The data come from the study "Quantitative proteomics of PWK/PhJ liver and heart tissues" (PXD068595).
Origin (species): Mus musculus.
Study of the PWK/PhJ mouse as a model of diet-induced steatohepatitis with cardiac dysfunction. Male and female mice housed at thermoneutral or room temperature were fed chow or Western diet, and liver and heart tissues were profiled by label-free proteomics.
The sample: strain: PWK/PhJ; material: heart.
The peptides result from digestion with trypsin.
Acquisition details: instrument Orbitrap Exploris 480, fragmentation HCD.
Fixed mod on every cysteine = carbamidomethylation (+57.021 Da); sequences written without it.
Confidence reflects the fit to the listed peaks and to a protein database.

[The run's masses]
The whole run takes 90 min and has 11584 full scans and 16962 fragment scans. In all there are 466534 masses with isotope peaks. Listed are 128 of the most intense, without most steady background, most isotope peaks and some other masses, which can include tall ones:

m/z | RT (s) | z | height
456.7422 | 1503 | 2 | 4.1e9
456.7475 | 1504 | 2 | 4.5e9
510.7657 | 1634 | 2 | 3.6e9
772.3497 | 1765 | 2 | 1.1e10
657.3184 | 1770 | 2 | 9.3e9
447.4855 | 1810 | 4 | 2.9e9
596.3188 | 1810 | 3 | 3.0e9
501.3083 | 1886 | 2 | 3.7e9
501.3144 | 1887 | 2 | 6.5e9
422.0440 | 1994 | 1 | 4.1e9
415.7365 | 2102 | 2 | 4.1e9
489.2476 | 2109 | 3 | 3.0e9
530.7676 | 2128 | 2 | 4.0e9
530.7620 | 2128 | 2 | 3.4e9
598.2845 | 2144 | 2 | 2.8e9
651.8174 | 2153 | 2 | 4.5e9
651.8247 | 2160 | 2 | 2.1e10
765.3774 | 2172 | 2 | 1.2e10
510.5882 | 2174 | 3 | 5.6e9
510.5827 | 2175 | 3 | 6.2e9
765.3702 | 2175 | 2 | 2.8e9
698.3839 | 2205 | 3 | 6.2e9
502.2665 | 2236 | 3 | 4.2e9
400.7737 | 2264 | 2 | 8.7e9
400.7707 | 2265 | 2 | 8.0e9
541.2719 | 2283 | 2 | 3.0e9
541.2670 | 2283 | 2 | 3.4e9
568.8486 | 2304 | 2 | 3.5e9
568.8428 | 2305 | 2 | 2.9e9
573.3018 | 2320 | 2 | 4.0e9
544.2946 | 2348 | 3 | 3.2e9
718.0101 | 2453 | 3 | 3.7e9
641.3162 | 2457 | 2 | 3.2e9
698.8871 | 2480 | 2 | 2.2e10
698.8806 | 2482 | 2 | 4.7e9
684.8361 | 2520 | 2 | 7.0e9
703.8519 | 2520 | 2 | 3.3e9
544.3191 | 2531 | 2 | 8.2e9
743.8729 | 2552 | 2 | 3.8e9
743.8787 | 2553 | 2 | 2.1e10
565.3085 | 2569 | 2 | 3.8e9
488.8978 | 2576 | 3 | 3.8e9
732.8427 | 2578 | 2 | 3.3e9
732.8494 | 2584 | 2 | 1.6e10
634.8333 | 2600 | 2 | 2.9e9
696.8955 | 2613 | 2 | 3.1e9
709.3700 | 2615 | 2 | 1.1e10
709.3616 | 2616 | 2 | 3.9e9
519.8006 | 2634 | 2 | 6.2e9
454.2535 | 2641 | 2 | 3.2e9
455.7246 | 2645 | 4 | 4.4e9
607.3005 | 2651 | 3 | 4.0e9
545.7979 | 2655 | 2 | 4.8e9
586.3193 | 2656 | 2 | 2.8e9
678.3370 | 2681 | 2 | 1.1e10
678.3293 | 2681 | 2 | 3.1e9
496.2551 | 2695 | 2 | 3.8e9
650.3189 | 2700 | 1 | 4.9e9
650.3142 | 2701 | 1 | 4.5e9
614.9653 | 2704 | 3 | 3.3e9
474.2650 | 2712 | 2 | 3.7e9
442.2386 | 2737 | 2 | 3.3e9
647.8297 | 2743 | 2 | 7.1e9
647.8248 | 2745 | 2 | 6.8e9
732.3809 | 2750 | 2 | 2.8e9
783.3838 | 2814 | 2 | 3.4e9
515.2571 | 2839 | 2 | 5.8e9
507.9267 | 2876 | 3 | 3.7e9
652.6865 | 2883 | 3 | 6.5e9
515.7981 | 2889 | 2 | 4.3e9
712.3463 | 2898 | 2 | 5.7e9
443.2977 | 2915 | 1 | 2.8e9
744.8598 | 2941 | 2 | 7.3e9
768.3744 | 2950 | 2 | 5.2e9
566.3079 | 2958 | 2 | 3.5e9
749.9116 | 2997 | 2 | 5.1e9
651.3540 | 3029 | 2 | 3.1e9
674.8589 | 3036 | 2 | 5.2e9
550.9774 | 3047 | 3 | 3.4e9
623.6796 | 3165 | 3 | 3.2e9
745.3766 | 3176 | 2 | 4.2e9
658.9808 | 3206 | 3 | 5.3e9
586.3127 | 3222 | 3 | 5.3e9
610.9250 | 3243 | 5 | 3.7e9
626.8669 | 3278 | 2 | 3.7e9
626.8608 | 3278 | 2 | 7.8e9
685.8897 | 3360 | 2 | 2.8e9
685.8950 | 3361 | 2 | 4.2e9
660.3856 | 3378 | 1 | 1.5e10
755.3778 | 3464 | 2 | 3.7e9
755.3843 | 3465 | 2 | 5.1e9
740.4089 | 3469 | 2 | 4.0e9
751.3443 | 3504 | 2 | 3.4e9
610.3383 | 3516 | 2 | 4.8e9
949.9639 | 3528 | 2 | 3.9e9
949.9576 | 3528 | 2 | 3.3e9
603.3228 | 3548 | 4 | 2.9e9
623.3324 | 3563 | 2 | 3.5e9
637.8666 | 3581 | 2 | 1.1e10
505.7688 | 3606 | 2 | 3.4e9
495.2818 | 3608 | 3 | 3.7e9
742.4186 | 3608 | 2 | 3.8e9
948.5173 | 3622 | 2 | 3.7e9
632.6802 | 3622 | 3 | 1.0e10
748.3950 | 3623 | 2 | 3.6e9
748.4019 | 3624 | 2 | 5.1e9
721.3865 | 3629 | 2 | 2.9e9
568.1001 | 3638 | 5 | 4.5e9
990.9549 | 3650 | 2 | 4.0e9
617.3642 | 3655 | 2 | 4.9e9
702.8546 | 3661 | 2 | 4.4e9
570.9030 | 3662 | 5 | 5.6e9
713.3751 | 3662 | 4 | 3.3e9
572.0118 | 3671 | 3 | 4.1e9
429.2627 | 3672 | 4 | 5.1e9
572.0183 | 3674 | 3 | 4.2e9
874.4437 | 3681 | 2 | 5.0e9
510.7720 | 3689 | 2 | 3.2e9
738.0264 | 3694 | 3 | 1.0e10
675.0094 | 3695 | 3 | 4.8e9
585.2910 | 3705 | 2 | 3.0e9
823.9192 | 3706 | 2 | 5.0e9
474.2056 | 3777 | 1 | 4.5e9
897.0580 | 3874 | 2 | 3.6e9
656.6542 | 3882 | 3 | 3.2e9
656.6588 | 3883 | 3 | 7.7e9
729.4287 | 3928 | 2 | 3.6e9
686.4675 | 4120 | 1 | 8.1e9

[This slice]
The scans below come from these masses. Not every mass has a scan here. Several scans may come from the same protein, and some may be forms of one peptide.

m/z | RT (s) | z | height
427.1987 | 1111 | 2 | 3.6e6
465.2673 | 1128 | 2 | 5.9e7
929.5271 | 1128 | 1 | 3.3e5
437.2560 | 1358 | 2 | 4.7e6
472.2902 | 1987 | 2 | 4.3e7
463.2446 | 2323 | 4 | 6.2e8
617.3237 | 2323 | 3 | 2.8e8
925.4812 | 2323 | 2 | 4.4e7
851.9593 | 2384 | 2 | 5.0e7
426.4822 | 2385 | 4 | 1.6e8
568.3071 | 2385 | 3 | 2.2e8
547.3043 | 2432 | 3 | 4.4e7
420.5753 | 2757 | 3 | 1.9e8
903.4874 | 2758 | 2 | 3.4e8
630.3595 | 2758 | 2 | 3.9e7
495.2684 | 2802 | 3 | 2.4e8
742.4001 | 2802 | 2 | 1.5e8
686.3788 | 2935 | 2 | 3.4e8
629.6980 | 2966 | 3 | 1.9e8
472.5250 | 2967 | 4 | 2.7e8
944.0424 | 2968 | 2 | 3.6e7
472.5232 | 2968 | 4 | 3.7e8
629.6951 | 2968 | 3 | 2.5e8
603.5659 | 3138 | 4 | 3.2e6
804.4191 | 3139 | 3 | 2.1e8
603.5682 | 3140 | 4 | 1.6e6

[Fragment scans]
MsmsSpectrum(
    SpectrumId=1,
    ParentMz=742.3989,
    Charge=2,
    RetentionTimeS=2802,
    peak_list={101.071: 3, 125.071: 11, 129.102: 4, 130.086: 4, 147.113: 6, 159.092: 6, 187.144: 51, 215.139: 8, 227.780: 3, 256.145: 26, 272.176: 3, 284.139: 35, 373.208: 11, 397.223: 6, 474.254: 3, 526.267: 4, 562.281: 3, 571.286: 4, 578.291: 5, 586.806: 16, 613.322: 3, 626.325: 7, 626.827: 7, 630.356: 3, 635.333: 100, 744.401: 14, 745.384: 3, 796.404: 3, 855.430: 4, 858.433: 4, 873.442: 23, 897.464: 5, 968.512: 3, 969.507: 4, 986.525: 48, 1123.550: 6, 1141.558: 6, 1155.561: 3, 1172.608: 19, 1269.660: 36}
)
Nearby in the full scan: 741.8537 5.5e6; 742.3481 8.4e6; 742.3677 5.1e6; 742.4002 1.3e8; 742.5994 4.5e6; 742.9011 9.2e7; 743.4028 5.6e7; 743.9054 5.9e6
Plausible peptides:
  TIPWLENRTPEK, probability 0.99
From: Alpha-actinin-2 (Actn2, Q9JI91)
Explained peaks: 129.102 y1-H2O+, 130.086 y1-NH3+, 147.113 y1+, 159.092 imm W, 187.144 a2+, 215.139 b2+, 256.145 int. PW-CO, 284.139 int. PW, 373.208 y3+, 397.223 int. IPW, 474.254 y4+, 526.267 int. PWLE, 578.291 y9-NH3++, 586.806 y9++, 626.325 y10-H2O++, 626.827 y10-H2O++ iso1, 630.356 y5+, 635.333 y10++, 744.401 y6+, 796.404 int. PWLENR, 855.430 y7-H2O+, 873.442 y7+, 968.512 y8-H2O+, 969.507 y8-NH3+, 986.525 y8+, 1172.608 y9+, 1269.660 y10+

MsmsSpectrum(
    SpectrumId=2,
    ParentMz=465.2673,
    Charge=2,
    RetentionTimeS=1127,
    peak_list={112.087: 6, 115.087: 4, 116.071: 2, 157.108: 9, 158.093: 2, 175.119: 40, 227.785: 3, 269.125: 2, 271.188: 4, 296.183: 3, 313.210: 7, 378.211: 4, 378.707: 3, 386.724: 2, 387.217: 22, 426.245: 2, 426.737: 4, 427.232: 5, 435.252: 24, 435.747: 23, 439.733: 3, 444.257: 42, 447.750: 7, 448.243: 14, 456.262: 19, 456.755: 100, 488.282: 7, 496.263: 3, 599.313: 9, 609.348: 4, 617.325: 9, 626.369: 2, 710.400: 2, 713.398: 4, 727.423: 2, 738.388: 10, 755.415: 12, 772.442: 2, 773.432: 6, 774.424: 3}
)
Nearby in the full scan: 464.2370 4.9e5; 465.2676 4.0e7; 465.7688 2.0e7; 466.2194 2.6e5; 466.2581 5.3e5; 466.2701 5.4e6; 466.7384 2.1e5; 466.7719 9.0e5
Plausible peptides:
  RREALER, probability 0.95
From: Alpha-actinin-2 (Actn2, Q9JI91) (or a close relative)
Explained peaks: 112.087 imm R-NH3, 157.108 y1-H2O+, 158.093 y1-NH3+, 175.119 y1+, 296.183 b2-NH3+, 313.210 b2+, 378.211 b6++, 378.707 y6-NH3++, 387.217 y6++, 456.262 parent-H2O++, 456.755 parent-NH3++, 488.282 y4+, 496.263 b4-NH3+, 599.313 y5-H2O+, 609.348 b5-NH3+, 617.325 y5+, 626.369 b5+, 727.423 a6+, 738.388 b6-NH3+, 755.415 b6+, 773.432 y6+

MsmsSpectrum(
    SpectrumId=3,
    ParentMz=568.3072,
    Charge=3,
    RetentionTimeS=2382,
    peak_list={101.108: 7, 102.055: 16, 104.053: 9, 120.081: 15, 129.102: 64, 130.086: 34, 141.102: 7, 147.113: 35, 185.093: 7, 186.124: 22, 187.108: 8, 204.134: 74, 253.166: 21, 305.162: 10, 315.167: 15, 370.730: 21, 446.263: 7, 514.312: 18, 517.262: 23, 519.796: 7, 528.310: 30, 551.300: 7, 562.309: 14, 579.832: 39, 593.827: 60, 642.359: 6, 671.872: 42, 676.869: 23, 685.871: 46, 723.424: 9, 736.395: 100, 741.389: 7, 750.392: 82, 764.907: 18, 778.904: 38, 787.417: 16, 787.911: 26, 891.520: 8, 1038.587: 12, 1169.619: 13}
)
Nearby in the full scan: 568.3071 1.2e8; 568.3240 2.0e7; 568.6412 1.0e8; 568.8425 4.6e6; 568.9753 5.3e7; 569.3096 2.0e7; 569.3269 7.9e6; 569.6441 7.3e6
Plausible peptides:
  LRISNRPAFMPSEGK, probability 0.99
From: Alpha-actinin-2 (Actn2, Q9JI91)
Explained peaks: 101.108 imm K, 102.055 imm E, 104.053 imm M, 120.081 imm F, 129.102 y1-H2O+, 130.086 y1-NH3+, 147.113 y1+, 185.093 int. PS, 186.124 y2-H2O+, 187.108 y2-NH3+, 204.134 y2+, 253.166 b2-NH3+, 315.167 y3-H2O+, 370.730 b6++, 446.263 b8-NH3++, 517.262 y5+, 519.796 b9-NH3++, 528.310 b9++, 562.309 parent-H2O+++, 593.827 b10++, 642.359 b11++, 676.869 b12-H2O++, 685.871 b12++, 723.424 b6-NH3+, 741.389 b13-H2O++, 750.392 b13++, 778.904 b14++, 891.520 b8-NH3+, 1038.587 b9-NH3+, 1169.619 b10-NH3+

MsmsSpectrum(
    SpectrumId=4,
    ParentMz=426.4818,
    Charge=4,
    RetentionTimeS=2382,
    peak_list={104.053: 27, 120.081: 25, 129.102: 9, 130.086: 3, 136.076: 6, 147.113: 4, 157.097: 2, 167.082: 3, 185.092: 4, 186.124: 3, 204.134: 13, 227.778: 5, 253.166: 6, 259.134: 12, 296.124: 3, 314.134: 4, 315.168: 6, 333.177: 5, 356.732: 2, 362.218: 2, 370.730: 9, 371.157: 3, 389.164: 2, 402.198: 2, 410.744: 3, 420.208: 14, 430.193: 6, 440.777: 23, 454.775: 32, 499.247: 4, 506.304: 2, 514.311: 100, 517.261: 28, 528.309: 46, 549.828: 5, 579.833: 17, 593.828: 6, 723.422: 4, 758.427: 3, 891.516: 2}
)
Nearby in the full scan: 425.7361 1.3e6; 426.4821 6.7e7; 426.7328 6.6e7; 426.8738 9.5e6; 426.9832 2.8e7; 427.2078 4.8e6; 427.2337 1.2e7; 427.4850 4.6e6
Same neutral mass as scan 3, in a different charge state and at about the same time. Shared peaks include scan 3's b6++, b9++, b10++, y1+, y2+ and y5+.
Plausible peptides:
  LRISNRPAFMPSEGK, probability 0.99
From: Alpha-actinin-2 (Actn2, Q9JI91)
Explained peaks: 104.053 imm M, 120.081 imm F, 129.102 y1-H2O+, 130.086 y1-NH3+, 147.113 y1+, 157.097 int. PS-CO, 167.082 int. PS-H2O, 185.092 int. PS, 186.124 y2-H2O+, 204.134 y2+, 253.166 b2-NH3+, 259.134 y5++, 296.124 int. PSE-H2O, 314.134 int. PSE, 315.168 y3-H2O+, 333.177 y3+, 362.218 b6-NH3++, 370.730 b6++, 371.157 int. PSEG, 402.198 y4-H2O+, 410.744 b7-NH3++, 420.208 y4+, 454.775 b8++, 499.247 y5-H2O+, 517.261 y5+, 528.309 b9++, 593.828 b10++, 723.422 b6-NH3+, 891.516 b8-NH3+

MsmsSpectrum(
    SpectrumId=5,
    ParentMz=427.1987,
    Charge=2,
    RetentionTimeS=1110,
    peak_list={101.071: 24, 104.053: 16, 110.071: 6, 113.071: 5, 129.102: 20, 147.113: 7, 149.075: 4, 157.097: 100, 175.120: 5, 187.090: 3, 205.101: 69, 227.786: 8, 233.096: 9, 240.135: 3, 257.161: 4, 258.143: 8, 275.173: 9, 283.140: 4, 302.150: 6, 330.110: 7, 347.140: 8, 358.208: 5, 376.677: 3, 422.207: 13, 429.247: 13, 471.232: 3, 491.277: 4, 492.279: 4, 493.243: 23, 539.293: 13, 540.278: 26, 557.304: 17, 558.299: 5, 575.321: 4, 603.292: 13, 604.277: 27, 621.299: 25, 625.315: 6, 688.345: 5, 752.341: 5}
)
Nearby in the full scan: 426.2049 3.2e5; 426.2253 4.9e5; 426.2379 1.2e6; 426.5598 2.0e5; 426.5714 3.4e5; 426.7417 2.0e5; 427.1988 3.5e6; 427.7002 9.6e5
Plausible peptides:
  TMQAM(+15.99)QK, probability 0.99
From: Alpha-actinin-2 (Actn2, Q9JI91)
Explained peaks: 101.071 imm Q, 104.053 imm M, 129.102 y1-H2O+, 147.113 y1+, 205.101 a2+, 233.096 b2+, 257.161 y2-H2O+, 258.143 y2-NH3+, 275.173 y2+, 347.140 int. QAM(+15.99), 358.208 y3-CH4SO+, 376.677 y6++, 422.207 y3+, 429.247 y4-CH4SO+, 493.243 y4+, 557.304 y5-CH4SO+, 604.277 y5-NH3+, 621.299 y5+, 688.345 y6-CH4SO+, 752.341 y6+

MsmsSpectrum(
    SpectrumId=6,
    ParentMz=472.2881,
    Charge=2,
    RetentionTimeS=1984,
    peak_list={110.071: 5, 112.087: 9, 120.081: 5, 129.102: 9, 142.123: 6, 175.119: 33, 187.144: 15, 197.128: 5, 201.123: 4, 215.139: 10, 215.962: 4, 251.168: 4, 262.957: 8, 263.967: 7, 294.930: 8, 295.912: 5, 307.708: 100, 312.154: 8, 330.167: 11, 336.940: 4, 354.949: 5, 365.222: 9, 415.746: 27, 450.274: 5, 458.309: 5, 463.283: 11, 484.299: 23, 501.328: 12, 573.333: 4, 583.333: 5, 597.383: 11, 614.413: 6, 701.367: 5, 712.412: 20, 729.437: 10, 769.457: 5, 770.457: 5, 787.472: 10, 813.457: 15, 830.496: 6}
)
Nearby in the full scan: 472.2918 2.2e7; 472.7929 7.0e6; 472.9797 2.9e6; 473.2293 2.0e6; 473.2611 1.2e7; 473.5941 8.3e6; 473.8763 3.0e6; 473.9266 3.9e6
Plausible peptides:
  LTDIGIRR, probability 0.99
From: a variant or close relative of Long-chain specific acyl-CoA dehydrogenase, mitochondrial (Acadl, P51174)
Explained peaks: 112.087 imm R-NH3, 175.119 y1+, 187.144 a2+, 197.128 b2-H2O+, 215.139 b2+, 251.168 y4++, 307.708 y5++, 312.154 b3-H2O+, 330.167 b3+, 365.222 y6++, 415.746 y7++, 463.283 parent-H2O++, 484.299 y4-NH3+, 501.328 y4+, 597.383 y5-NH3+, 614.413 y5+, 712.412 y6-NH3+, 729.437 y6+, 769.457 b7+, 813.457 y7-NH3+

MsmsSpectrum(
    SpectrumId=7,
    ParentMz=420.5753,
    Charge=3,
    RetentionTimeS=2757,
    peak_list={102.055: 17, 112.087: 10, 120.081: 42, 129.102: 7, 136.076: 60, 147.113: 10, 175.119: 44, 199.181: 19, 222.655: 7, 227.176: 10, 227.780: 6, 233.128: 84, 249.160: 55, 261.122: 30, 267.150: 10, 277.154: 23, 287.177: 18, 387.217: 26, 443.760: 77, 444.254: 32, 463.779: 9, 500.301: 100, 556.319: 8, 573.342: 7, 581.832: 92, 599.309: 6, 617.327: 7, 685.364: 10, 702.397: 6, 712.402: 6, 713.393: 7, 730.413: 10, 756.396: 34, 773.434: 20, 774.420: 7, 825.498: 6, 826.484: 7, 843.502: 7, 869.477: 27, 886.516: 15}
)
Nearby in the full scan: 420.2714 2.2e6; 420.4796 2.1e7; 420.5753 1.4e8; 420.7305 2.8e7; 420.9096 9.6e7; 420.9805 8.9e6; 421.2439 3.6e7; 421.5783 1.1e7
Plausible peptides:
  PYILAEELRR, probability 0.99
From: Alpha-actinin-2 (Actn2, Q9JI91)
Explained peaks: 102.055 imm E, 112.087 imm R-NH3, 136.076 imm Y, 175.119 y1+, 199.181 int. IL-CO, 222.655 y3++, 227.176 int. IL, 233.128 a2+, 249.160 int. YI-CO, 261.122 b2+, 277.154 int. YI, 287.177 y4++, 387.217 y6++, 443.760 y7++, 500.301 y8++, 556.319 y4-NH3+, 573.342 y4+, 581.832 y9++, 685.364 y5-NH3+, 702.397 y5+, 756.396 y6-NH3+, 773.434 y6+, 869.477 y7-NH3+, 886.516 y7+

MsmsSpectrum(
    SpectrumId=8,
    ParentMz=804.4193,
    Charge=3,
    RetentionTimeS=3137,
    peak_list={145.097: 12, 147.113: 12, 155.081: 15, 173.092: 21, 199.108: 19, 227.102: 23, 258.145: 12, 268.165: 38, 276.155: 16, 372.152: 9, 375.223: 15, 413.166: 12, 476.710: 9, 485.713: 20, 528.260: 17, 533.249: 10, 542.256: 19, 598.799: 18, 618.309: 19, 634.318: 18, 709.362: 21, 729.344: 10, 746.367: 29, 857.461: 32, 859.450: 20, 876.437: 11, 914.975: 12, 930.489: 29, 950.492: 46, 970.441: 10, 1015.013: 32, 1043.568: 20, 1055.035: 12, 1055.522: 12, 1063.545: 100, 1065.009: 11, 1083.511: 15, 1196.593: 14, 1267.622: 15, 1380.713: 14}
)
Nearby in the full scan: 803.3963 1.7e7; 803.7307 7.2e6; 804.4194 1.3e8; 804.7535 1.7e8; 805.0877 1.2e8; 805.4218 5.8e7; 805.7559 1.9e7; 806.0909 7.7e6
Plausible peptides:
  ATLPEADGERQSILAIQNEVEK, probability 0.99
From: Alpha-actinin-2 (Actn2, Q9JI91)
Explained peaks: 145.097 a2+, 147.113 y1+, 155.081 b2-H2O+, 173.092 b2+, 199.108 int. PE-CO, 227.102 int. PE, 258.145 y2-H2O+, 268.165 b3-H2O+, 276.155 y2+, 372.152 int. QNE, 375.223 y3+, 413.166 int. PEAD, 618.309 y5+, 709.362 y19+++, 729.344 y6-NH3+, 746.367 y6+, 857.461 y15++, 859.450 y7+, 914.975 y16++, 930.489 y8+, 950.492 y17++, 1015.013 y18++, 1043.568 y9+, 1055.035 y19-NH3++, 1063.545 y19++

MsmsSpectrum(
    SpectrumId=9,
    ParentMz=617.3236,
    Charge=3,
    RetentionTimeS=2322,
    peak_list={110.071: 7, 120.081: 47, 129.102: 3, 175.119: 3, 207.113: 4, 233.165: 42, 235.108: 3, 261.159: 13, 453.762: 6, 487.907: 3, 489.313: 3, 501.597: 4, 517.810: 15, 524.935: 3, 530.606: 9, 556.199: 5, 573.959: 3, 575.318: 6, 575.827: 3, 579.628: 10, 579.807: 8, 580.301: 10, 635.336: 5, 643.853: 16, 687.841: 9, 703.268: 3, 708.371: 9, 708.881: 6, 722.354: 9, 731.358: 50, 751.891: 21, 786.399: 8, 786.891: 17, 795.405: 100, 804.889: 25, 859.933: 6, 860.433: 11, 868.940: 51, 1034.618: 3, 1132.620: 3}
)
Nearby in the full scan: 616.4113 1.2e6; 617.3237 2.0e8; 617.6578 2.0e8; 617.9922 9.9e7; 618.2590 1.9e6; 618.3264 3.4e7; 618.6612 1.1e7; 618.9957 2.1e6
Plausible peptides:
  IFSSEHDIFRESVRK, probability 0.99
From: Long-chain specific acyl-CoA dehydrogenase, mitochondrial (Acadl, P51174)
Explained peaks: 110.071 imm H, 120.081 imm F, 129.102 y1-H2O+, 207.113 int. FS-CO, 233.165 a2+, 235.108 int. FS, 261.159 b2+, 489.313 y4+, 501.597 y12+++, 517.810 y8++, 530.606 y13+++, 575.318 y9++, 579.628 y14+++, 635.336 y10-NH3++, 643.853 y10++, 708.371 y11++, 751.891 y12++, 786.399 y13-H2O++, 786.891 y13-NH3++, 795.405 y13++, 859.933 y14-H2O++, 860.433 y14-NH3++, 868.940 y14++, 1034.618 y8+, 1132.620 y9-NH3+

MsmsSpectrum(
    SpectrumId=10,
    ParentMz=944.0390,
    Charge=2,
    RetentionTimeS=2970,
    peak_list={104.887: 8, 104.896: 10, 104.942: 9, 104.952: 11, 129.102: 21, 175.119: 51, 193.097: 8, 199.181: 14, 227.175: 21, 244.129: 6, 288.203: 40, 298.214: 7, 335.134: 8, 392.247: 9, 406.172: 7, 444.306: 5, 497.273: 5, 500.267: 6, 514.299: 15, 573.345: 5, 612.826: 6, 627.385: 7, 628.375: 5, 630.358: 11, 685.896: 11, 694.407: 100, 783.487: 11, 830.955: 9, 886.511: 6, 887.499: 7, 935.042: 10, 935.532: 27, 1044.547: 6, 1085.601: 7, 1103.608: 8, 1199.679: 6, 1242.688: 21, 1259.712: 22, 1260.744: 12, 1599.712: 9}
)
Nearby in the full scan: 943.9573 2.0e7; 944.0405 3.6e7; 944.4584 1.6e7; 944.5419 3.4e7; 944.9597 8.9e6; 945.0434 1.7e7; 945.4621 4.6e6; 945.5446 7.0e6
Compared with scan 7, this peptide measures about 627.36 Da heavier. Shared peaks include that scan's y1+, y4+ and y7+.
Plausible peptides:
  ILASDKPYILAEELRR, probability 0.99
From: Alpha-actinin-2 (Actn2, Q9JI91)
Explained peaks: 175.119 y1+, 199.181 a2+, 227.175 b2+, 244.129 int. DK, 298.214 b3+, 444.306 y3+, 500.267 b5+, 573.345 y4+, 628.375 b6+, 630.358 y10++, 685.896 y11-NH3++, 694.407 y11++, 830.955 y14++, 886.511 y7+, 887.499 y15++, 935.042 parent-H2O++, 935.532 parent-NH3++, 1242.688 y10-NH3+, 1259.712 y10+
Looks chimeric with: GYNAQEYYDRIPELR, 2+, precursor 943.96. Ions: 288.203 y2+, 335.134 b3+, 406.172 b4+, 514.299 y4+, 627.385 y5+, 783.487 y6+, 1599.712 b13+

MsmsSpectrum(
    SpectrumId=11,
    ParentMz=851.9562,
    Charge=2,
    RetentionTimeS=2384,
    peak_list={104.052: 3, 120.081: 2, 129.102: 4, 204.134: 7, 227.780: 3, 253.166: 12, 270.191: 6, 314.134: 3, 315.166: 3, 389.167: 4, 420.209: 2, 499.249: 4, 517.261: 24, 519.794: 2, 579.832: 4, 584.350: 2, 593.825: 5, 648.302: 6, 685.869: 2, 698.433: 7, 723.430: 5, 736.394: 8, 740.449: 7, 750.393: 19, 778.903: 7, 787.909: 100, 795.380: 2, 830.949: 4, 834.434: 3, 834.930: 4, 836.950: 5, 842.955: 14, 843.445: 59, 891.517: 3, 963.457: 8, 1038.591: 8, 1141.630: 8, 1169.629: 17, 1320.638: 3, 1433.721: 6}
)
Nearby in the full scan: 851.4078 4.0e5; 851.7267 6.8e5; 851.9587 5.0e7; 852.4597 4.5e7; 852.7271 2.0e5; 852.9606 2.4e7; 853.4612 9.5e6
Same neutral mass as scan 4, in a different charge state and at about the same time. Shared peaks include scan 4's b10++, y2+, y4+ and y5+.
Plausible peptides:
  LRISNRPAFMPSEGK, probability 0.99
From: Alpha-actinin-2 (Actn2, Q9JI91)
Explained peaks: 104.052 imm M, 120.081 imm F, 129.102 y1-H2O+, 204.134 y2+, 253.166 b2-NH3+, 270.191 b2+, 314.134 int. PSE, 315.166 y3-H2O+, 420.209 y4+, 499.249 y5-H2O+, 517.261 y5+, 519.794 b9-NH3++, 584.350 b5+, 593.825 b10++, 648.302 y6+, 685.869 b12++, 723.430 b6-NH3+, 740.449 b6+, 750.393 b13++, 778.903 b14++, 795.380 y7+, 842.955 parent-H2O++, 843.445 parent-NH3++, 891.517 b8-NH3+, 963.457 y9+, 1038.591 b9-NH3+, 1169.629 b10-NH3+, 1320.638 y12+, 1433.721 y13+

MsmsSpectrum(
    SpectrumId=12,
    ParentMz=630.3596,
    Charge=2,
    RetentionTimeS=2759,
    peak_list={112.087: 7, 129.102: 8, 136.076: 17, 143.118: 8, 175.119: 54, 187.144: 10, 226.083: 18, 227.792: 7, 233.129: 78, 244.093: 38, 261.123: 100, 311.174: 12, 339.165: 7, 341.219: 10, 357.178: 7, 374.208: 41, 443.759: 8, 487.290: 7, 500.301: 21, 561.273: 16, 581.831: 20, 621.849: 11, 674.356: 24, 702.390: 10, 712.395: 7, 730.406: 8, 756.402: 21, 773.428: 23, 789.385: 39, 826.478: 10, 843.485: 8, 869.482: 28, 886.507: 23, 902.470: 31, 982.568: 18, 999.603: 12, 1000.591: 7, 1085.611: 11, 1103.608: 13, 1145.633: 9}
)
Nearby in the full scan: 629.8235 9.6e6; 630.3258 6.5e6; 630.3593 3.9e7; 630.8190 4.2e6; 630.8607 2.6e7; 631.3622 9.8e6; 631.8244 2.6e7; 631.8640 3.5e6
Same neutral mass as scan 7, at another charge and at about the same time. Recurring here: that scan's b2+, y1+, y5+, y6+, y7+, y7++, y8++ and y9++.
Plausible peptides:
  PYILAEELRR, probability 0.99
From: Alpha-actinin-2 (Actn2, Q9JI91)
Explained peaks: 112.087 imm R-NH3, 136.076 imm Y, 175.119 y1+, 233.129 a2+, 261.123 b2+, 374.208 b3+, 443.759 y7++, 487.290 b4+, 500.301 y8++, 581.831 y9++, 621.849 parent-NH3++, 702.390 y5+, 756.402 y6-NH3+, 773.428 y6+, 869.482 y7-NH3+, 886.507 y7+, 982.568 y8-NH3+, 999.603 y8+, 1145.633 y9-NH3+

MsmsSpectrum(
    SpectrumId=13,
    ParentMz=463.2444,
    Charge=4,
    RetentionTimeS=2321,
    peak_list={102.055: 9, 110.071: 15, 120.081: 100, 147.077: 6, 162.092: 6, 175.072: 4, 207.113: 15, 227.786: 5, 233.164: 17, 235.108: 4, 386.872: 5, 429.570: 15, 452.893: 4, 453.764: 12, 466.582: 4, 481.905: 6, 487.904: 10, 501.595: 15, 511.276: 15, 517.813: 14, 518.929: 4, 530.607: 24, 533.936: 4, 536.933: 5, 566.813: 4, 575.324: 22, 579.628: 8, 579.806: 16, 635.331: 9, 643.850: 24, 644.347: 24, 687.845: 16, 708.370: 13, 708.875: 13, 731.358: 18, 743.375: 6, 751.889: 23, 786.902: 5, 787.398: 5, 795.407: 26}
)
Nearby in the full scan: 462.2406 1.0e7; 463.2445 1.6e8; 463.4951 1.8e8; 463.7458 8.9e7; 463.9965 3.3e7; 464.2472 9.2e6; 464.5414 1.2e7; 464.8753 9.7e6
Same neutral mass as scan 9, at another charge and at about the same time. The peaks in common include scan 9's y9++, y10++, y11++, y12++, y12+++, y13++, y13+++ and y14+++.
Plausible peptides:
  IFSSEHDIFRESVRK, probability 0.99
From: Long-chain specific acyl-CoA dehydrogenase, mitochondrial (Acadl, P51174)
Explained peaks: 102.055 imm E, 110.071 imm H, 120.081 imm F, 147.077 int. SS-CO, 175.072 int. SS, 207.113 int. FS-CO, 233.164 a2+, 235.108 int. FS, 429.570 y10+++, 501.595 y12+++, 517.813 y8++, 530.607 y13+++, 566.813 y9-NH3++, 575.324 y9++, 579.628 y14+++, 635.331 y10-NH3++, 643.850 y10++, 644.347 y10++ iso1, 708.370 y11++, 708.875 y11++ iso1, 743.375 y12-NH3++, 751.889 y12++, 786.902 y13-NH3++, 787.398 y13-NH3++ iso1, 795.407 y13++

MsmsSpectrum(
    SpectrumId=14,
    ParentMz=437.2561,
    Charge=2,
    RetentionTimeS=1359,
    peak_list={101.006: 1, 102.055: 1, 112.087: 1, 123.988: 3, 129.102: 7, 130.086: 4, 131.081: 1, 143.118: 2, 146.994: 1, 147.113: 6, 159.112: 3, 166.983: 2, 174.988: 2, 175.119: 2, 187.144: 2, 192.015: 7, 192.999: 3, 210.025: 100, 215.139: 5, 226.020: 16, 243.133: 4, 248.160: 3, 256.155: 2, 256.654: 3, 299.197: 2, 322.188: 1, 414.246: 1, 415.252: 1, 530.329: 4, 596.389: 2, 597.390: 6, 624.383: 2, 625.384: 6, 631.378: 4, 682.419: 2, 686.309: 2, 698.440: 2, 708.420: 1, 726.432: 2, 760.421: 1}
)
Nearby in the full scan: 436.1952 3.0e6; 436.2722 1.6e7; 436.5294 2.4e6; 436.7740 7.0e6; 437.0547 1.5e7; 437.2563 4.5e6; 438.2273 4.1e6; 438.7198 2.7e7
Plausible peptides:
  LETPSAKK, probability 0.90
From: Long-chain specific acyl-CoA dehydrogenase, mitochondrial (Acadl, P51174)
Explained peaks: 102.055 imm E, 129.102 y1-H2O+, 130.086 y1-NH3+, 147.113 y1+, 215.139 a2+, 243.133 b2+, 530.329 y5+, 631.378 y6+, 760.421 y7+

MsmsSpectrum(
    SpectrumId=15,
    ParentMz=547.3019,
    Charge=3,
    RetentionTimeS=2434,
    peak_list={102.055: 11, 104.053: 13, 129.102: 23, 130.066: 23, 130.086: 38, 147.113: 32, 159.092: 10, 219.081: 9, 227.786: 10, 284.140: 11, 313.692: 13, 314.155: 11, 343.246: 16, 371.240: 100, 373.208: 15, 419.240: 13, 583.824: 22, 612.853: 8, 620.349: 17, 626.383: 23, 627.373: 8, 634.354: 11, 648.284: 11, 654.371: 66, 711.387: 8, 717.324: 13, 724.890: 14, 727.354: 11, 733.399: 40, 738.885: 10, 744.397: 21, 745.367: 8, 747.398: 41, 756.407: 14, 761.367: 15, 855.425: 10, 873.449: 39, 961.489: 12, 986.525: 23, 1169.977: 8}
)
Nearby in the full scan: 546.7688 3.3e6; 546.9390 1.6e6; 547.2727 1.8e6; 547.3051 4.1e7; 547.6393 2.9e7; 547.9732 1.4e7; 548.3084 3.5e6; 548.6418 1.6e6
Against scan 1, the neutral mass is about 156.10 Da heavier. Recurring here: that scan's y1+, y3+, y6+, y7+ and y8+. Shifted by that mass: that scan's b2+ to 371.240 (b3+ here).
Plausible peptides:
  RTIPWLENRTPEK, probability 0.99
From: Alpha-actinin-2 (Actn2, Q9JI91)
Explained peaks: 102.055 imm E, 129.102 y1-H2O+, 130.066 y2-NH3++, 130.086 y1-NH3+, 147.113 y1+, 159.092 imm W, 284.140 int. PW, 343.246 a3+, 371.240 b3+, 373.208 y3+, 583.824 b9++, 634.354 b10++, 654.371 b5+, 733.399 y12-H2O++, 738.885 b12-NH3++, 744.397 y6+, 747.398 b12++, 855.425 y7-H2O+, 873.449 y7+, 986.525 y8+

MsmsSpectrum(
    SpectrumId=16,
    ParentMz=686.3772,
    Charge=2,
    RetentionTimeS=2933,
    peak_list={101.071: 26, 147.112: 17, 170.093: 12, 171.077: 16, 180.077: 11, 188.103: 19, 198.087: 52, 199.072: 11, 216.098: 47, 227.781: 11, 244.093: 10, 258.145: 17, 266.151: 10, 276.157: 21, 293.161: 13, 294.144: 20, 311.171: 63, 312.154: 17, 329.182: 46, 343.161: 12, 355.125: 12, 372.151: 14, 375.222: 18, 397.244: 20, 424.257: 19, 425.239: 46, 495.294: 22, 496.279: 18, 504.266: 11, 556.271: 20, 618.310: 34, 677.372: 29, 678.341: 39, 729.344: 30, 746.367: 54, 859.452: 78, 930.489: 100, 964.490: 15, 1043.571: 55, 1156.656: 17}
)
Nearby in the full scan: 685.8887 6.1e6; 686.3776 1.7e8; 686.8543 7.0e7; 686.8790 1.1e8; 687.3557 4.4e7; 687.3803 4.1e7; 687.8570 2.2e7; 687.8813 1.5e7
Relative to scan 8, the neutral mass is about 1039.50 Da lighter. The peaks in common include scan 8's y1+, y2+, y3+, y5+, y6+, y7+, y8+ and y9+.
Plausible peptides:
  QSILAIQNEVEK, probability 0.99
From: Alpha-actinin-2 (Actn2, Q9JI91)
Explained peaks: 101.071 a1+, 147.112 y1+, 188.103 a2+, 198.087 b2-H2O+, 199.072 b2-NH3+, 216.098 b2+, 244.093 int. NE, 258.145 y2-H2O+, 276.157 y2+, 311.171 b3-H2O+, 312.154 b3-NH3+, 329.182 b3+, 343.161 int. NEV, 372.151 int. QNE, 375.222 y3+, 424.257 b4-H2O+, 425.239 b4-NH3+, 495.294 b5-H2O+, 496.279 b5-NH3+, 504.266 y4+, 618.310 y5+, 677.372 parent-H2O++, 729.344 y6-NH3+, 746.367 y6+, 859.452 y7+, 930.489 y8+, 1043.571 y9+, 1156.656 y10+

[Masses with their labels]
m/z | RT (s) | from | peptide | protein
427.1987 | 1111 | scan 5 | TMQAM(+15.99)QK | Actn2
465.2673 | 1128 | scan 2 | RREALER | Actn2 (or a close relative)
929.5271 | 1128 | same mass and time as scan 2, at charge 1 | RREALER | Actn2 (or a close relative)
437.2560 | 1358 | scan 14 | LETPSAKK | Acadl
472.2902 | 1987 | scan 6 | LTDIGIRR | a variant or close relative of Acadl
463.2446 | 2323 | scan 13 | IFSSEHDIFRESVRK | Acadl
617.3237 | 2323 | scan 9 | IFSSEHDIFRESVRK | Acadl
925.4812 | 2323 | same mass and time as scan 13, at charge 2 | IFSSEHDIFRESVRK | Acadl
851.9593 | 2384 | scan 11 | LRISNRPAFMPSEGK | Actn2
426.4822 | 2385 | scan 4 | LRISNRPAFMPSEGK | Actn2
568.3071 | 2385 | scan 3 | LRISNRPAFMPSEGK | Actn2
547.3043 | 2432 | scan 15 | RTIPWLENRTPEK | Actn2
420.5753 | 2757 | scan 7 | PYILAEELRR | Actn2
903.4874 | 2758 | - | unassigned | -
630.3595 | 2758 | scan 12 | PYILAEELRR | Actn2
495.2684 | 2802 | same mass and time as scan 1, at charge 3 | TIPWLENRTPEK | Actn2
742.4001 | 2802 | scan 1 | TIPWLENRTPEK | Actn2
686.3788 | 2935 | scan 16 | QSILAIQNEVEK | Actn2
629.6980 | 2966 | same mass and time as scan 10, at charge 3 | ILASDKPYILAEELRR | Actn2
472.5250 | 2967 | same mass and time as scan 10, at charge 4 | ILASDKPYILAEELRR | Actn2
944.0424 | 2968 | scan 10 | ILASDKPYILAEELRR | Actn2
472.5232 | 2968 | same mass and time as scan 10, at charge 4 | ILASDKPYILAEELRR | Actn2
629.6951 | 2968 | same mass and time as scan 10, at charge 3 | ILASDKPYILAEELRR | Actn2
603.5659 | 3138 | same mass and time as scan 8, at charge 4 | ATLPEADGERQSILAIQNEVEK | Actn2
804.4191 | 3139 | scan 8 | ATLPEADGERQSILAIQNEVEK | Actn2
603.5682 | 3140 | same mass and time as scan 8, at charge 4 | ATLPEADGERQSILAIQNEVEK | Actn2

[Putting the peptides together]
- Scans 1, 2, 3, 4, 5, 7, 8, 10, 11, 12, 15 and 16: 9 peptides of Alpha-actinin-2 (Actn2, Q9JI91). These scans cover residues 299-318, 352-366, 500-506, 563-584 and 837-852 of its 894 residues. 1 of the peptides could also come from a close relative.
- Scans 6, 9, 13 and 14: 3 peptides of Long-chain specific acyl-CoA dehydrogenase, mitochondrial (Acadl, P51174) or of its close relatives.